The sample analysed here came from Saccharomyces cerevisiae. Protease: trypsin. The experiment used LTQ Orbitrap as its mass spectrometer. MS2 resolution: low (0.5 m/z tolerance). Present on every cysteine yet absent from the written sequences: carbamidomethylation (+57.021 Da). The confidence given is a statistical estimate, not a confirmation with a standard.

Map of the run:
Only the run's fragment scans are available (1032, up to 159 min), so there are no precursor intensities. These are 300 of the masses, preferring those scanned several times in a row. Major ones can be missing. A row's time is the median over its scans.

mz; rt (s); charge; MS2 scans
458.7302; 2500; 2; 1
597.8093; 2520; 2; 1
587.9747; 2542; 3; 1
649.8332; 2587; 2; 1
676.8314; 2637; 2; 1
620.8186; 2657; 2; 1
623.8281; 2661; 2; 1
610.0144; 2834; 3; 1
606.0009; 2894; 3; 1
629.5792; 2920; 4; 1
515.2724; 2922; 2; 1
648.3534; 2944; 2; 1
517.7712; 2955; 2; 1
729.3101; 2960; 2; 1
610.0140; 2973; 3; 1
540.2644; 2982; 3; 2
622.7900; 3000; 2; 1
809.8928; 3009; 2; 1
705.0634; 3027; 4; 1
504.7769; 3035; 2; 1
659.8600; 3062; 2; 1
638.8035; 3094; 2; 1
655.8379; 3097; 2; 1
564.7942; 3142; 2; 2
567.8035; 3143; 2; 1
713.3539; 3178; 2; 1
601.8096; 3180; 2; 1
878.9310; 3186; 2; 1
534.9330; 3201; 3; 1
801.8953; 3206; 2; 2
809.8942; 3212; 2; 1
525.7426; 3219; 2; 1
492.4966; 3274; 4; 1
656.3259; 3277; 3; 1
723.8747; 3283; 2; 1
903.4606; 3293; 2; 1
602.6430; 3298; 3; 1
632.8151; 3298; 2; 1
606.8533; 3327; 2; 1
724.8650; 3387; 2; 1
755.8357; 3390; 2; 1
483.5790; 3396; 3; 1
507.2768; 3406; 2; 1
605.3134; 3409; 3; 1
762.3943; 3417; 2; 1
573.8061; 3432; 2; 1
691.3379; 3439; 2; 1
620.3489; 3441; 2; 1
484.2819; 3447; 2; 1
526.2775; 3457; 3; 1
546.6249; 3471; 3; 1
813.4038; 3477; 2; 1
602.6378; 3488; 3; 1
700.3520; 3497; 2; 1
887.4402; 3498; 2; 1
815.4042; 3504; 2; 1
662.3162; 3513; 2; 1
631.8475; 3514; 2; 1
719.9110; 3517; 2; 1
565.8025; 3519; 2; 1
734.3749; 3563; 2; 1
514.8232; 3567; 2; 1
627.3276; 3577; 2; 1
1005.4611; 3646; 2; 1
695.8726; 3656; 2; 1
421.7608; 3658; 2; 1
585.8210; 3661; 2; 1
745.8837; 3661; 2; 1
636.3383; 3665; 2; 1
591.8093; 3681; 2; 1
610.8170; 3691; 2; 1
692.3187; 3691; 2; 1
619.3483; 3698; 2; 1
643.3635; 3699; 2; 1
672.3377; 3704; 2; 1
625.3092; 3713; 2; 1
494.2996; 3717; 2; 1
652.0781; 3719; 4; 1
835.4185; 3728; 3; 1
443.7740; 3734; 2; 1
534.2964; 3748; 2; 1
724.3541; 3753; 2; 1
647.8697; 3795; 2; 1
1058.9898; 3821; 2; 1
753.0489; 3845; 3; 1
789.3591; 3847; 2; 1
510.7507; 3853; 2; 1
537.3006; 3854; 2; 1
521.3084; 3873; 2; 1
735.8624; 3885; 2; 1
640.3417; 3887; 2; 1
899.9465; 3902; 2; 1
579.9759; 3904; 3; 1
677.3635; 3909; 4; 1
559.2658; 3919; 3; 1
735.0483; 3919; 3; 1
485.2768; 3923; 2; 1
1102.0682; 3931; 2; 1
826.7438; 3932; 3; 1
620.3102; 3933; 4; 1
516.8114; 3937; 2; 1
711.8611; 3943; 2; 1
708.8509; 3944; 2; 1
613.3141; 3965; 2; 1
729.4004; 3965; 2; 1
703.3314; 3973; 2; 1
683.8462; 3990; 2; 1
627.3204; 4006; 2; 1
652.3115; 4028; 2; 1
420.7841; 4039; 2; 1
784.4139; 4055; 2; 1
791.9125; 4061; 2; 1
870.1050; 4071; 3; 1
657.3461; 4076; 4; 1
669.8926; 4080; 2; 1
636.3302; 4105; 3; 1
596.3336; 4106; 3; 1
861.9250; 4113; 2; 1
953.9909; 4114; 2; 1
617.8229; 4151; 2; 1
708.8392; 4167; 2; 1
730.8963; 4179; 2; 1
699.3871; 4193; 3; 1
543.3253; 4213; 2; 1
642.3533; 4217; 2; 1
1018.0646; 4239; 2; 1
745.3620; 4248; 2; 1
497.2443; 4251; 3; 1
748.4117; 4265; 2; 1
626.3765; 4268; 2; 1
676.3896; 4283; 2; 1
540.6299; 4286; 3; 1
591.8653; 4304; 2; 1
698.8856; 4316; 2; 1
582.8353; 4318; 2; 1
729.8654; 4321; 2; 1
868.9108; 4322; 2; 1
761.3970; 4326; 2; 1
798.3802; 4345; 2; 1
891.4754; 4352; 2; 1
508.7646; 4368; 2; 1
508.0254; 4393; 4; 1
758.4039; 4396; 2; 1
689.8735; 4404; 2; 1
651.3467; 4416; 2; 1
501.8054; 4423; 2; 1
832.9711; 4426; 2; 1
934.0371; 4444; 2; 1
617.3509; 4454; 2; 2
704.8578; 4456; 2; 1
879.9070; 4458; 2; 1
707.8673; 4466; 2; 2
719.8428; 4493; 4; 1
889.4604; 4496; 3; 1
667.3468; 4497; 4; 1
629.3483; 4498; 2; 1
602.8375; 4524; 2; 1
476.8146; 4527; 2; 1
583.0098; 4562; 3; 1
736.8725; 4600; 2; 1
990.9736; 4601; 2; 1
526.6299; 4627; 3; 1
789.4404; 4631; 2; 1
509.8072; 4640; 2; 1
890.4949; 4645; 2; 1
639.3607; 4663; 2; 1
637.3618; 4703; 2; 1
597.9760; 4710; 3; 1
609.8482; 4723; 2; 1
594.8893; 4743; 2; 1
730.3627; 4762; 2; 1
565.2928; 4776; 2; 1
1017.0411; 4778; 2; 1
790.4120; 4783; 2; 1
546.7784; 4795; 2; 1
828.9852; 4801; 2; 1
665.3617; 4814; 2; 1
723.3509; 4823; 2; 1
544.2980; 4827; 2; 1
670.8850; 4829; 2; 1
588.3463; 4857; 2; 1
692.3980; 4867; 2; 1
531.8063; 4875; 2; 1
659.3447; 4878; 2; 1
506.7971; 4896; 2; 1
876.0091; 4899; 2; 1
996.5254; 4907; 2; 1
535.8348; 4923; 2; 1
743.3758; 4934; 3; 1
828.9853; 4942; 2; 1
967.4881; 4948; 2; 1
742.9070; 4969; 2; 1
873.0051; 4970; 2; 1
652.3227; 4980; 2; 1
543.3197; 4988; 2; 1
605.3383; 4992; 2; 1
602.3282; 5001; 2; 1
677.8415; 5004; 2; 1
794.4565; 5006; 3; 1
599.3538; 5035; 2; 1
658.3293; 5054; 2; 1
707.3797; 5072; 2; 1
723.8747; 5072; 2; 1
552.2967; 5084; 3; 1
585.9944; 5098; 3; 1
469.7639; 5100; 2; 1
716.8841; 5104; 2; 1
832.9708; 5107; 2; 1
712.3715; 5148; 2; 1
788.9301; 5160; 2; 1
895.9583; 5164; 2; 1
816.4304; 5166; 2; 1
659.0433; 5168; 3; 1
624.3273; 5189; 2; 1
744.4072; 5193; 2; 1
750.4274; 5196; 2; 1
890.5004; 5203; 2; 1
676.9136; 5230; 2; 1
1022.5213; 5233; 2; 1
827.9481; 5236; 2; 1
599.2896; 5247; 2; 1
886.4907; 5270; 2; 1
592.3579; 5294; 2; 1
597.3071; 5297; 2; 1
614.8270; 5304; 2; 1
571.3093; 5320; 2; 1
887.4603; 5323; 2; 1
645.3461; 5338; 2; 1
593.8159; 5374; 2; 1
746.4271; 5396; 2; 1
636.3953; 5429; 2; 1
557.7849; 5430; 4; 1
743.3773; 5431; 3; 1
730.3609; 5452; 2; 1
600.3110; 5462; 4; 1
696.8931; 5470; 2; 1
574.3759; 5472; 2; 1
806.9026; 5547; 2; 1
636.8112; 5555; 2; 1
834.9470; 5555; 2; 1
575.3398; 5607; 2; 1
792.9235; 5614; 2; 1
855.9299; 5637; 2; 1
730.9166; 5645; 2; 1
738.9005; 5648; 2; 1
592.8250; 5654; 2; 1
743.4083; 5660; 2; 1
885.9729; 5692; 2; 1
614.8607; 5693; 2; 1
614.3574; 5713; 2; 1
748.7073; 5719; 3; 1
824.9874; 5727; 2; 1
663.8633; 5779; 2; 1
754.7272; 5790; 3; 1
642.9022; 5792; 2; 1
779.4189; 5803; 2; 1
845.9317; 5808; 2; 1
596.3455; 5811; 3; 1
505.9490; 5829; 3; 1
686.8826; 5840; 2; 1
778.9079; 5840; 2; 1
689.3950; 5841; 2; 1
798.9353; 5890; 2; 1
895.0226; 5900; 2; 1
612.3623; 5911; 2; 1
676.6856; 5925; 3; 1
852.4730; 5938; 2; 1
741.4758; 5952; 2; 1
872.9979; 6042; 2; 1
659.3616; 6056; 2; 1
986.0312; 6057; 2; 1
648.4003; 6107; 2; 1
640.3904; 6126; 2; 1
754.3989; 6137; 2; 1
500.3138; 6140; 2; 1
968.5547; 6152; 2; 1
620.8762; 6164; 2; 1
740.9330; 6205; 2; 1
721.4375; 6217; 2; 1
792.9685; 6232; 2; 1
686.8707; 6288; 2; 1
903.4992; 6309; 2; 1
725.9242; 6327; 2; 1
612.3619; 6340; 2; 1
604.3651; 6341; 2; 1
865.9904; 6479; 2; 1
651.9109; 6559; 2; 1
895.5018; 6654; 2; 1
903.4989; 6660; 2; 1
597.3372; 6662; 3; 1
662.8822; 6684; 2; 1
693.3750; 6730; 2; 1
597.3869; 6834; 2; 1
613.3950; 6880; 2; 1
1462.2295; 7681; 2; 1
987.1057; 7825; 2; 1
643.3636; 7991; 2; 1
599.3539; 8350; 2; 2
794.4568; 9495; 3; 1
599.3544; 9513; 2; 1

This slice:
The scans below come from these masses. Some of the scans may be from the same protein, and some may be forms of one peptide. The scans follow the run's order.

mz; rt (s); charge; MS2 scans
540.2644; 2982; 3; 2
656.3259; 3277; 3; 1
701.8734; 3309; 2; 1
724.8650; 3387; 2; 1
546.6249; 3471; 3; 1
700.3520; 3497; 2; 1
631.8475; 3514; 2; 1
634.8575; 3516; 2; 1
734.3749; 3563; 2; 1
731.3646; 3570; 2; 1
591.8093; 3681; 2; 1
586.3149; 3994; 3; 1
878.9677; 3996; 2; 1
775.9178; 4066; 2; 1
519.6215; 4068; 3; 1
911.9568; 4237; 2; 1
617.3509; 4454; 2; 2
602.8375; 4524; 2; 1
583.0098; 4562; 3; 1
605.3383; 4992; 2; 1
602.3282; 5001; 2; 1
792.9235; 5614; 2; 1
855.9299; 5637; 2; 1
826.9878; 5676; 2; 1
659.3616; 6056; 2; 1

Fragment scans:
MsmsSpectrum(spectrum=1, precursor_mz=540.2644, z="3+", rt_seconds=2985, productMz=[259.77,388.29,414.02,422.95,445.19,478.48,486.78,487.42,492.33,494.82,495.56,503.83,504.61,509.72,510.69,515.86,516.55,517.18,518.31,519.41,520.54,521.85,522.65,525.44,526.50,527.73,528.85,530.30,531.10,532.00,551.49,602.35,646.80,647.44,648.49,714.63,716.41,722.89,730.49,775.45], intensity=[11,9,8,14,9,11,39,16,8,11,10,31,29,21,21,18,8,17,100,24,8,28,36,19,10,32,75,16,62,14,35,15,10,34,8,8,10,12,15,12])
Match: VSSVDANGNEIKIGDT (25%); else CVEKEGGETQEKPK (10%)
The fragments do not clearly separate these candidates.
Assignments (top candidate):
414.02 → b9-H2O²⁺
422.95 → b9²⁺
445.19 → y8²⁺
487.42 → b10²⁺
531.10 → y10²⁺
730.49 → b8
775.45 → y7

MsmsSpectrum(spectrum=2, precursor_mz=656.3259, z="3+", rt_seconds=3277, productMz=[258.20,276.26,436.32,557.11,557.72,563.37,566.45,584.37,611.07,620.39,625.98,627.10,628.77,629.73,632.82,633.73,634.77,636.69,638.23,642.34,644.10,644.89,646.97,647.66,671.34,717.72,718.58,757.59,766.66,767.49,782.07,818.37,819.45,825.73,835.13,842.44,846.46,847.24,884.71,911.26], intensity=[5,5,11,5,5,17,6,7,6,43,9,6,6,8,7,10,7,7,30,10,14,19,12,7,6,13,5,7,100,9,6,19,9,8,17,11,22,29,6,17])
Match: AQVHPPPDSTLFHEEEK[Label:13C(6)] (80%)
Assignments:
436.32 → b4
563.37 → y9²⁺ or b11-H2O²⁺
620.39 → y10²⁺
632.82 → y16³⁺
717.72 → y12²⁺
766.66 → y13²⁺
835.13 → y14²⁺
842.44 → b8
884.71 → y15²⁺

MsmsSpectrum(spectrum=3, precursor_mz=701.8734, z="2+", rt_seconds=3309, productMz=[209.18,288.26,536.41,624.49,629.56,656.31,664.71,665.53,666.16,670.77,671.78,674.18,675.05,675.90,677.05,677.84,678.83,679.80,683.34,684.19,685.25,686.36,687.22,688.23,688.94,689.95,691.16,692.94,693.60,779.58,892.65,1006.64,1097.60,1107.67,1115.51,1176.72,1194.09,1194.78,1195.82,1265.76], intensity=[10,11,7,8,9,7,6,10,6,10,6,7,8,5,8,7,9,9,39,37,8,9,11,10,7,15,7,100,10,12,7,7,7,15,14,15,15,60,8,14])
Match: HASTNINELEIR[Label:13C(6)] (99%)
Assignments:
209.18 → b2
536.41 → y4
624.49 → b6
665.53 → y5
692.94 → p-H2O²⁺
779.58 → y6
892.65 → y7
1006.64 → y8
1107.67 → y9
1176.72 → y10-H2O
1194.78 → y10
1195.82 → y10 M+1
1265.76 → y11

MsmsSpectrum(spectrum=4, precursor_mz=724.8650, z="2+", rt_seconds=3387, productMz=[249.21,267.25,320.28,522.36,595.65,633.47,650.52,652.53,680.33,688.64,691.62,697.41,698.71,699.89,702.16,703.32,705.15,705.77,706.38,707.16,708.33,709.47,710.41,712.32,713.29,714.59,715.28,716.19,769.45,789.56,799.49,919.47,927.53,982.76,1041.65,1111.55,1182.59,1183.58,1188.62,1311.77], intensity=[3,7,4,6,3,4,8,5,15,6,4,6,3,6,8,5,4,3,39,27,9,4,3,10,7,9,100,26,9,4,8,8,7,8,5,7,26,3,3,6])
Match: HEAENVLQNFNK[Label:13C(6)] (99%)
Assignments:
320.28 → b3-H2O
680.33 → b6
769.45 → y6
982.76 → y8
1111.55 → y9
1182.59 → b10 or y10
1311.77 → y11

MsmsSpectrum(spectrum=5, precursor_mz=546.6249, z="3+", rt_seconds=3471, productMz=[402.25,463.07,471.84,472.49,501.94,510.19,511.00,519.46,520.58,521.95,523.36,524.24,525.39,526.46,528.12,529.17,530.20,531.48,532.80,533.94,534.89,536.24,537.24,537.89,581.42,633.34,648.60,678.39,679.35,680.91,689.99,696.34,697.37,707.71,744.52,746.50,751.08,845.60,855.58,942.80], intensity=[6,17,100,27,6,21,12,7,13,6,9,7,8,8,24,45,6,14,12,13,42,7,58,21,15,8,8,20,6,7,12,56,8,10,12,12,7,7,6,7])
Match: HSVAADDPTDLHIIK[Label:13C(6)] (80%)
Assignments:
471.84 → y8²⁺
520.58 → y9-H2O²⁺
529.17 → y9²⁺
581.42 → b6
696.34 → b7
697.37 → b7 M+1
707.71 → y13²⁺
744.52 → y6
751.08 → y14²⁺
845.60 → y7
942.80 → y8

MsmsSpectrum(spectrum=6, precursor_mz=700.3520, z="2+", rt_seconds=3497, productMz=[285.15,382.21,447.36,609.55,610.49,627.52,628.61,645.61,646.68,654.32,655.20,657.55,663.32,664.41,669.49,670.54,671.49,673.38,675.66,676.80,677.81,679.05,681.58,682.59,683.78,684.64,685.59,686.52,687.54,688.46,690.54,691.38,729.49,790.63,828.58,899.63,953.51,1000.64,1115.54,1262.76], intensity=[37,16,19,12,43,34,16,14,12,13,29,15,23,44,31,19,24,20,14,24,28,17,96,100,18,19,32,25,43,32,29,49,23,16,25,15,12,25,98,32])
Match: HFDTAVLYGNEK[Label:13C(6)] (99%)
Assignments:
285.15 → b2
382.21 → b3-H2O
671.49 → b6
691.38 → p-H2O²⁺
729.49 → y6
828.58 → y7
899.63 → y8
1000.64 → y9
1115.54 → y10
1262.76 → y11

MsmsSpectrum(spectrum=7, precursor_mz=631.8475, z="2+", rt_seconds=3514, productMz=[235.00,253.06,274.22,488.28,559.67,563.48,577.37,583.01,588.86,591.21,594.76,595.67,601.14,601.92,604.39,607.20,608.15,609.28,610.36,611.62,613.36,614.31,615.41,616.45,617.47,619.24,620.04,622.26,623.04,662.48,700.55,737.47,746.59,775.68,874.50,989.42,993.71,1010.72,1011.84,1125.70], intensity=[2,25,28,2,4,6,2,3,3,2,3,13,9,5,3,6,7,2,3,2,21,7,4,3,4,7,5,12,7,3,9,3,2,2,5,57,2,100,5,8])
Match: HDPNVVLVDVR (99%)
Assignments:
235.00 → b2-H2O
253.06 → b2
274.22 → y2
488.28 → y4
601.14 → y5
662.48 → b6
700.55 → y6
874.50 → b8
989.42 → b9
993.71 → y9-NH3
1010.72 → y9
1011.84 → y9 M+1
1125.70 → y10

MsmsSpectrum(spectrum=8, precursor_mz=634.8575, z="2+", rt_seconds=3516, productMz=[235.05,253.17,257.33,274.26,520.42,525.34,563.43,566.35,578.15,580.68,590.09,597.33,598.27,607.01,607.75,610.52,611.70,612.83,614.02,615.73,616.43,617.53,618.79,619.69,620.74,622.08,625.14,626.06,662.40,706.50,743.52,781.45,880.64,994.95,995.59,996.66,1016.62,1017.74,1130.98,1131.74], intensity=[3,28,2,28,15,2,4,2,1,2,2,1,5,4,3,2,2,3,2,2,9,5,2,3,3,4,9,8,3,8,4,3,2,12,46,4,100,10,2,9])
Match: HDPNVVLVDVR[Label:13C(6)] (40%)
Assignments:
235.05 → b2-H2O
253.17 → b2
563.43 → b5
566.35 → y10²⁺
662.40 → b6
706.50 → y6
1016.62 → y9
1017.74 → y9 M+1
1131.74 → y10

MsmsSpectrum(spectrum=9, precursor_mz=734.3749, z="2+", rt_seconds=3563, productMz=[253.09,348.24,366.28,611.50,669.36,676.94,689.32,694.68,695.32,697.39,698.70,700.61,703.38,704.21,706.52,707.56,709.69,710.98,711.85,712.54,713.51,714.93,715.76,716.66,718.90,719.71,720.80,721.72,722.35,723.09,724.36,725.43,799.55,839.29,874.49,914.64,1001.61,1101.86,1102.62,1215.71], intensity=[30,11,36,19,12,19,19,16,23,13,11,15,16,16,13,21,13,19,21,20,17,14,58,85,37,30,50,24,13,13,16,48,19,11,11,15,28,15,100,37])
Match: DHITSDSTPLTFK[Label:13C(6)] (99%)
Assignments:
253.09 → b2
348.24 → b3-H2O
366.28 → b3
611.50 → y5
669.36 → b6
676.94 → y12²⁺
712.54 → y6
725.43 → p-H2O²⁺
799.55 → y7
914.64 → y8
1001.61 → y9
1102.62 → y10
1215.71 → y11

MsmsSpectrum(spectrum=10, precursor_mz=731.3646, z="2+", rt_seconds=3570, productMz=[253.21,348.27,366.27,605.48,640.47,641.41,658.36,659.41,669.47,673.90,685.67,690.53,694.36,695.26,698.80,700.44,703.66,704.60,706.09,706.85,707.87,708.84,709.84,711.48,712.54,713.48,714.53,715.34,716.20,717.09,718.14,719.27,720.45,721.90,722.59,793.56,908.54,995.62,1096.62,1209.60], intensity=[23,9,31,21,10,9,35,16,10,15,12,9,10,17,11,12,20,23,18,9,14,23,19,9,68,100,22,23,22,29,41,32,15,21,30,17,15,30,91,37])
Compared with scan 9, this peptide measures about 6.02 Da lighter. Recurring here: scan 9's b2, b3 and b6. Moved by the same mass: scan 9's y5 to 605.48, y7 to 793.56, y8 to 908.54, y9 to 995.62, y10 to 1096.62.
Match: DHITSDSTPLTFK (99%)
Assignments:
253.21 → b2
348.27 → b3-H2O
366.27 → b3
605.48 → y5
658.36 → b12²⁺
669.47 → b6
673.90 → y12²⁺
722.59 → p-H2O²⁺
793.56 → y7
908.54 → y8
995.62 → y9
1096.62 → y10
1209.60 → y11

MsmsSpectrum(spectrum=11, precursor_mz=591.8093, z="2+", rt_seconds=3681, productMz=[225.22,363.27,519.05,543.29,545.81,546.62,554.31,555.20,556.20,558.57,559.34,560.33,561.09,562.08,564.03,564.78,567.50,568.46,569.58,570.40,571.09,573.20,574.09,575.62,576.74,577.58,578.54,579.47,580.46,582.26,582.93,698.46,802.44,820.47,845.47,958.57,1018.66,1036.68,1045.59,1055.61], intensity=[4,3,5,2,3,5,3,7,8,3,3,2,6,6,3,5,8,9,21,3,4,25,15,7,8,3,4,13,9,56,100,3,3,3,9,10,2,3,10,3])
Match: HSIFSLETDK[Label:13C(6)] (65%)
Assignments:
225.22 → b2
554.31 → b5-H2O
582.93 → p-H2O²⁺
698.46 → y6
845.47 → y7
958.57 → y8
1045.59 → y9

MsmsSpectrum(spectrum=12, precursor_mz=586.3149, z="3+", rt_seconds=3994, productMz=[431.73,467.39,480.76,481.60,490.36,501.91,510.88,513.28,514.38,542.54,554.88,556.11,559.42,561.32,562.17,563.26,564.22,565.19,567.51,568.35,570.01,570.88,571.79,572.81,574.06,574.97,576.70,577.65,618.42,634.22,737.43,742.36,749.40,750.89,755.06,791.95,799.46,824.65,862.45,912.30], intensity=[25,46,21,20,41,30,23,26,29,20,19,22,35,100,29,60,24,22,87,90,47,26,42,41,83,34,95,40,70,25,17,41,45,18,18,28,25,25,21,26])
Match: HVNEPTAIASLQDTVR[Label:13C(6)] (30%)
Assignments:
431.73 → b8²⁺
467.39 → b9²⁺
501.91 → b10-H2O²⁺
510.88 → b10²⁺
567.51 → b11²⁺
737.43 → y6
749.40 → b7
824.65 → y7
862.45 → b8

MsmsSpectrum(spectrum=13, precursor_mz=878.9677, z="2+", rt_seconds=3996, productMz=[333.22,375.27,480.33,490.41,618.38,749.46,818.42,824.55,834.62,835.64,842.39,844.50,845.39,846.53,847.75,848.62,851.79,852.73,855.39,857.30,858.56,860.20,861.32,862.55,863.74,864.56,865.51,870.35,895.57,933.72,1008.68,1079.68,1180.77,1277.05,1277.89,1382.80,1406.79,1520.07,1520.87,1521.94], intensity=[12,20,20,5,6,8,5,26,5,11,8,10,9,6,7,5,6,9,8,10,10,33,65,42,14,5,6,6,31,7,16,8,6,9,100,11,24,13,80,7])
Match: HVNEPTAIASLQDTVR[Label:13C(6)] (99%)
Assignments:
333.22 → b3-H2O
480.33 → b4
749.46 → b7
824.55 → y7
834.62 → a8
844.50 → b8-H2O
895.57 → y8
933.72 → b9
1008.68 → y9
1079.68 → y10
1180.77 → y11
1277.89 → y12
1406.79 → y13
1520.87 → y14
1521.94 → y14 M+1

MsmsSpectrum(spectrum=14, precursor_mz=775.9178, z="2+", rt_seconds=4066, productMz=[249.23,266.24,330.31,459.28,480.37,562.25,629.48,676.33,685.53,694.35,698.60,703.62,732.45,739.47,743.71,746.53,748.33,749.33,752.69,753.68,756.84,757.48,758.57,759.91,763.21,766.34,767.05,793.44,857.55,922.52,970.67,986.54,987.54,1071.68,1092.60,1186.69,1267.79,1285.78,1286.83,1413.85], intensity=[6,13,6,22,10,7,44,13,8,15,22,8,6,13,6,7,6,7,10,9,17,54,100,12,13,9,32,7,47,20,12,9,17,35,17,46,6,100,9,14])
Match: HQVDTIVEGIGLNR (99%)
Assignments:
249.23 → b2-NH3
266.24 → b2
459.28 → y4
480.37 → b4
629.48 → y6
676.33 → b6-H2O
694.35 → b6
698.60 → y13-H2O²⁺
758.57 → y7
767.05 → p-H2O²⁺
793.44 → b7
857.55 → y8
922.52 → b8
970.67 → y9
1071.68 → y10
1092.60 → b10
1186.69 → y11
1267.79 → y12-H2O
1285.78 → y12
1286.83 → y12 M+1
1413.85 → y13

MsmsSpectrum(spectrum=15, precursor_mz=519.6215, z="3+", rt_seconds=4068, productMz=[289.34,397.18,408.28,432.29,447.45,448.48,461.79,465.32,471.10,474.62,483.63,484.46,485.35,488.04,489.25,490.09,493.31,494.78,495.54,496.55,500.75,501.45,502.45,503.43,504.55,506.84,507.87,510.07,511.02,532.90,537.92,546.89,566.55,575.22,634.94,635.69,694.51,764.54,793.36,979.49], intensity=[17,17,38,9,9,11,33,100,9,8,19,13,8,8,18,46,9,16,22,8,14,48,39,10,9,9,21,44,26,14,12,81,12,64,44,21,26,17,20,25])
Relative to scan 14, the neutral mass is about 6.02 Da heavier. Recurring here: scan 14's b6 and b7. Moved by the same mass: scan 14's y4 to 465.32, y7 to 764.54.
Match: HQVDTIVEGIGLNR[Label:13C(6)] (99%)
Assignments:
397.18 → b7²⁺
408.28 → y3
432.29 → y8²⁺
461.79 → b8²⁺
465.32 → y4
489.25 → y9²⁺
490.09 → b9²⁺
537.92 → b10-H2O²⁺
546.89 → b10²⁺
566.55 → b11-H2O²⁺
575.22 → b11²⁺
694.51 → b6
764.54 → y7
793.36 → b7
979.49 → b9

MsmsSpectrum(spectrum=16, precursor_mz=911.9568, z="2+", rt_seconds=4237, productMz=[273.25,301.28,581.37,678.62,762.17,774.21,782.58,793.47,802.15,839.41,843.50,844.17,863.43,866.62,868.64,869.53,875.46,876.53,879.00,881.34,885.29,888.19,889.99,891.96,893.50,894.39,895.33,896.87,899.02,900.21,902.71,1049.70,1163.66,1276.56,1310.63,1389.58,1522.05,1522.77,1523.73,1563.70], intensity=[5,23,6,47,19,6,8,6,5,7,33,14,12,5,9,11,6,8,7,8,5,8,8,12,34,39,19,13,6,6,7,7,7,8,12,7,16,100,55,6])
Match: HYPDFNGETTNPLAIK[Label:13C(6)] (99%)
Assignments:
273.25 → a2
301.28 → b2
762.17 → y14²⁺ or y7
774.21 → b6
843.50 → y15²⁺
863.43 → y8
1049.70 → y10
1163.66 → y11
1276.56 → b11
1310.63 → y12
1522.77 → y14
1523.73 → y14 M+1

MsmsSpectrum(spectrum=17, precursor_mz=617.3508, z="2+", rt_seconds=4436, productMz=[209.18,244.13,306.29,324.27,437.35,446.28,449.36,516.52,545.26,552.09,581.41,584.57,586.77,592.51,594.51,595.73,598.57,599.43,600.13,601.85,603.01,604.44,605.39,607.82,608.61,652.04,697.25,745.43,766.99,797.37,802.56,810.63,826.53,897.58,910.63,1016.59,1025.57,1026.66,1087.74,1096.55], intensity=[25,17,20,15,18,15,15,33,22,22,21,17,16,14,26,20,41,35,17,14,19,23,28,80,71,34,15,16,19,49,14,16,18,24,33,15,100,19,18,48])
Match: HADIFIEALAK[Label:13C(6)] (99%)
Assignments:
209.18 → b2
306.29 → b3-H2O
324.27 → b3
437.35 → b4
449.36 → b8²⁺
584.57 → b5
697.25 → b6
797.37 → y7
826.53 → b7
897.58 → b8
910.63 → y8
1025.57 → y9
1026.66 → y9 M+1
1096.55 → y10

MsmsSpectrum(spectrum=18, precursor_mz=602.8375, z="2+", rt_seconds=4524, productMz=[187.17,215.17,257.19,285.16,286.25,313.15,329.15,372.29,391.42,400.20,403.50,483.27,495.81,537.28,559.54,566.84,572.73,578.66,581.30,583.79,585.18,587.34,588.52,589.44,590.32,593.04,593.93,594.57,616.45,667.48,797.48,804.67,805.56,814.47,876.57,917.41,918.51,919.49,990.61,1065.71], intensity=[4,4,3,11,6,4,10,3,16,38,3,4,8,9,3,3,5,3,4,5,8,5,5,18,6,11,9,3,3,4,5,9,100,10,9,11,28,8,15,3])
Match: DVNAPLPTPFK[Label:13C(6)] (60%)
Assignments:
187.17 → a2
215.17 → b2
329.15 → b3
372.29 → a4
400.20 → b4
403.50 → y7²⁺
495.81 → y9²⁺
805.56 → y7
876.57 → y8
990.61 → y9

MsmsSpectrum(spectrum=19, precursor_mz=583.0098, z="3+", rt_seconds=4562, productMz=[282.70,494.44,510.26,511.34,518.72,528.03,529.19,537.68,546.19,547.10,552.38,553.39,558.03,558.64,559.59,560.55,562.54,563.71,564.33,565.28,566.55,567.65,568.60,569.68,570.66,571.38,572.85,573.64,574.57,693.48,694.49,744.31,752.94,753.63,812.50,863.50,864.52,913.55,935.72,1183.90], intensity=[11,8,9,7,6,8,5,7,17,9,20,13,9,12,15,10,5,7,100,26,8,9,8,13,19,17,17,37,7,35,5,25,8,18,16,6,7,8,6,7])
Match: no peptide assigned

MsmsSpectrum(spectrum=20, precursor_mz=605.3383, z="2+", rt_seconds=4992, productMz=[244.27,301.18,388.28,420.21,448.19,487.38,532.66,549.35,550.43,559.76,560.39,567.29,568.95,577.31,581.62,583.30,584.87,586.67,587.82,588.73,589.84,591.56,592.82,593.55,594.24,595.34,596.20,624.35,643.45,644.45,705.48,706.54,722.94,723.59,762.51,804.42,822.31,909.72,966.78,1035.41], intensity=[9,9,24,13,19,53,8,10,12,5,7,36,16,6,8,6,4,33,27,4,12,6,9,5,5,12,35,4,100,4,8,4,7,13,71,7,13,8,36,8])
Match: no confident match

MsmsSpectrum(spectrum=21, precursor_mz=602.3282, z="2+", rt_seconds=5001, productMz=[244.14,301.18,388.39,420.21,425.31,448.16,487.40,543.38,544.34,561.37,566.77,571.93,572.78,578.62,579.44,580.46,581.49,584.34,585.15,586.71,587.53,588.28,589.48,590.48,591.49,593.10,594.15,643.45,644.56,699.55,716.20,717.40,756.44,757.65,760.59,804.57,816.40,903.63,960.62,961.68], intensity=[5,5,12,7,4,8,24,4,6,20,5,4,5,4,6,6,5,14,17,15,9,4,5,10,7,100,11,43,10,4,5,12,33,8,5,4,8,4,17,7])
Match: DQGFLGVVNVR (99%)
Assignments:
244.14 → b2
301.18 → b3
388.39 → y3
420.21 → a4
448.16 → b4
487.40 → y4
543.38 → b5-H2O
544.34 → b5-NH3
561.37 → b5
586.71 → y5
593.10 → p-H2O²⁺
643.45 → y6
644.56 → y6 M+1
699.55 → b7-H2O
717.40 → b7
756.44 → y7
816.40 → b8
903.63 → y8
960.62 → y9
961.68 → y9 M+1

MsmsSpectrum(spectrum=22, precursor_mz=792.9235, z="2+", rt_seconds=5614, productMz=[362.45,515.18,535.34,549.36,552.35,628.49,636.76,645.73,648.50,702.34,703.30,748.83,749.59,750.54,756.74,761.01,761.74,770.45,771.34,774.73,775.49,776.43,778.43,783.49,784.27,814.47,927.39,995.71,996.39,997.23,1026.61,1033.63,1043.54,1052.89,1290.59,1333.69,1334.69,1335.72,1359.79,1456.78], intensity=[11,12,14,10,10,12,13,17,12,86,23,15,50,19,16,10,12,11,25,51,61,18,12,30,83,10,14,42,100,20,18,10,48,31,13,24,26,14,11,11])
Match: KPYAVVLFDEFEK (98%)
Assignments:
535.34 → y4-NH3
552.35 → y4
771.34 → b7
784.27 → p-H2O²⁺
814.47 → y6
927.39 → y7
1026.61 → y8
1033.63 → b9
1359.79 → y11
1456.78 → y12

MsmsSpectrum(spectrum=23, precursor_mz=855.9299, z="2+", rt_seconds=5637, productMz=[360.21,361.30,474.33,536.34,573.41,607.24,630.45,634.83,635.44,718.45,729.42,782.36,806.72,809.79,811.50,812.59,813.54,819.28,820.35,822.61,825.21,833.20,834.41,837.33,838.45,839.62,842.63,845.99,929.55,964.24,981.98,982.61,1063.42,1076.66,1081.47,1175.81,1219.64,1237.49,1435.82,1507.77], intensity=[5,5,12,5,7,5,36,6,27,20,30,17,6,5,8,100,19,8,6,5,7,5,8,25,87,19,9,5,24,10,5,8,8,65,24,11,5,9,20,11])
Match: CDPYVFSIVGVNGVGK (99%)
Assignments:
360.21 → y4
474.33 → y5
536.34 → b4
573.41 → y6
607.24 → a5
630.45 → y7
635.44 → b5
718.45 → y14²⁺
729.42 → y8
782.36 → b6
842.63 → y9
929.55 → y10
982.61 → b8
1063.42 → b9-H2O
1076.66 → y11
1081.47 → b9
1175.81 → y12
1219.64 → b11-H2O
1237.49 → b11
1435.82 → y14
1507.77 → b14

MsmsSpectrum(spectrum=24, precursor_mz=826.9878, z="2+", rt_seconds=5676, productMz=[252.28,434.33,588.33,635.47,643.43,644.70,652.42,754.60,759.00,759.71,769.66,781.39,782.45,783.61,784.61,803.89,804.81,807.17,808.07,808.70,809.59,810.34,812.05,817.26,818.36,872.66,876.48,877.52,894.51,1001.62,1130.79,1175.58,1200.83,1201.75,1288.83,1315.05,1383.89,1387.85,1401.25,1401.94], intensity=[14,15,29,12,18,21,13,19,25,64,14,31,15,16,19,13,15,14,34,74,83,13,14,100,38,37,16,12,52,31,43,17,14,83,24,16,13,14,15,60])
Match: HNSIAEEIPIAIVLK[Label:13C(6)] (99%)
Assignments:
252.28 → b2
434.33 → b4-H2O
588.33 → b11²⁺
635.47 → b6-NH3
652.42 → b6
759.71 → y7
781.39 → b7
782.45 → b7 M+1
872.66 → y8
876.48 → b8-H2O
894.51 → b8
1001.62 → y9
1130.79 → y10
1175.58 → b11
1201.75 → y11
1288.83 → b12
1315.05 → y12
1383.89 → y13-H2O
1387.85 → b13
1401.94 → y13

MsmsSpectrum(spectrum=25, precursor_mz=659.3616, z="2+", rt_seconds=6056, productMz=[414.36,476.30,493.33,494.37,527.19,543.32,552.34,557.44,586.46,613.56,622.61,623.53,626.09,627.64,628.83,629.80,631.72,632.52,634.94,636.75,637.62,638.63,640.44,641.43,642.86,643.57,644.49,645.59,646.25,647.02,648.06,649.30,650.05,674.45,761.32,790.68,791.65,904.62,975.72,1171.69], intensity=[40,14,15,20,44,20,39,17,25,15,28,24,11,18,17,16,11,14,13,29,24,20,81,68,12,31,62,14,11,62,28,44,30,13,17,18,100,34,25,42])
Match: DVQAIFSQYLK[Label:13C(6)] (99%)
Assignments:
414.36 → b4
552.34 → y9²⁺
557.44 → y4
644.49 → y5
645.59 → y5 M+1
674.45 → b6
791.65 → y6
904.62 → y7
975.72 → y8

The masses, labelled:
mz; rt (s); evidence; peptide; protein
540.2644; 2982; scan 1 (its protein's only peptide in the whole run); VSSVDANGNEIKIGDT (only a guess); SPT5, if the peptide is right (rests on one peptide)
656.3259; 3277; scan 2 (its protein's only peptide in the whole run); AQVHPPPDSTLFHEEEK[Label:13C(6)] (uncertain); TCB3, if the peptide is right (rests on one peptide)
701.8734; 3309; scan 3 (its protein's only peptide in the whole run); HASTNINELEIR[Label:13C(6)]; CPA2 (rests on one peptide)
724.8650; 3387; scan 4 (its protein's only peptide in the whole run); HEAENVLQNFNK[Label:13C(6)]; NRD1 (rests on one peptide)
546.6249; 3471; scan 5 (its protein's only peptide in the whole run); HSVAADDPTDLHIIK[Label:13C(6)] (uncertain); RSF2, if the peptide is right (rests on one peptide)
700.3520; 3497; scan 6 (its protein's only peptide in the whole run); HFDTAVLYGNEK[Label:13C(6)]; YJR096W (rests on one peptide)
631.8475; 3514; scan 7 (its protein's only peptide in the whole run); HDPNVVLVDVR; RDL1 (rests on one peptide)
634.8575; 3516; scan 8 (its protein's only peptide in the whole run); HDPNVVLVDVR[Label:13C(6)] (only a guess); RDL1, if the peptide is right (rests on one peptide)
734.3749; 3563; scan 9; DHITSDSTPLTFK[Label:13C(6)]; NUP159
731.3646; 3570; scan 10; DHITSDSTPLTFK; NUP159
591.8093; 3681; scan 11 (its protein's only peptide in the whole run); HSIFSLETDK[Label:13C(6)] (uncertain); YJU3, if the peptide is right (rests on one peptide)
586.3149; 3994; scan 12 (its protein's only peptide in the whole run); HVNEPTAIASLQDTVR[Label:13C(6)] (only a guess); GLT1, if the peptide is right (rests on one peptide)
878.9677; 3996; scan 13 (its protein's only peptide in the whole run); HVNEPTAIASLQDTVR[Label:13C(6)]; GLT1 (rests on one peptide)
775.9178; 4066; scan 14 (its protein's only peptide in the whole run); HQVDTIVEGIGLNR; MCY1 (rests on one peptide)
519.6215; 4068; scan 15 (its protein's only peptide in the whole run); HQVDTIVEGIGLNR[Label:13C(6)]; MCY1 (rests on one peptide)
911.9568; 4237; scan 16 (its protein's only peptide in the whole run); HYPDFNGETTNPLAIK[Label:13C(6)]; MFB1 (rests on one peptide)
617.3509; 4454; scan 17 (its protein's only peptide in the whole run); HADIFIEALAK[Label:13C(6)]; UGA1 (rests on one peptide)
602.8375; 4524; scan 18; DVNAPLPTPFK[Label:13C(6)] (uncertain); RPN2, if the peptide is right
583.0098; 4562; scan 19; no label; -
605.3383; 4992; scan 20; no label; -
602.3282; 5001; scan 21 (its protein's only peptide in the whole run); DQGFLGVVNVR; RSP5 (rests on one peptide)
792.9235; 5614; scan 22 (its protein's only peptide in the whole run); KPYAVVLFDEFEK; HSP78 (rests on one peptide)
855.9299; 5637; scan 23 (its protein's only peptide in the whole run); CDPYVFSIVGVNGVGK; SRP101 (rests on one peptide)
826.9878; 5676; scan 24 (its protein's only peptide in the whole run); HNSIAEEIPIAIVLK[Label:13C(6)]; RET1 (rests on one peptide)
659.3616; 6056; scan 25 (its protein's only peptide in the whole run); DVQAIFSQYLK[Label:13C(6)]; ADR1 (rests on one peptide)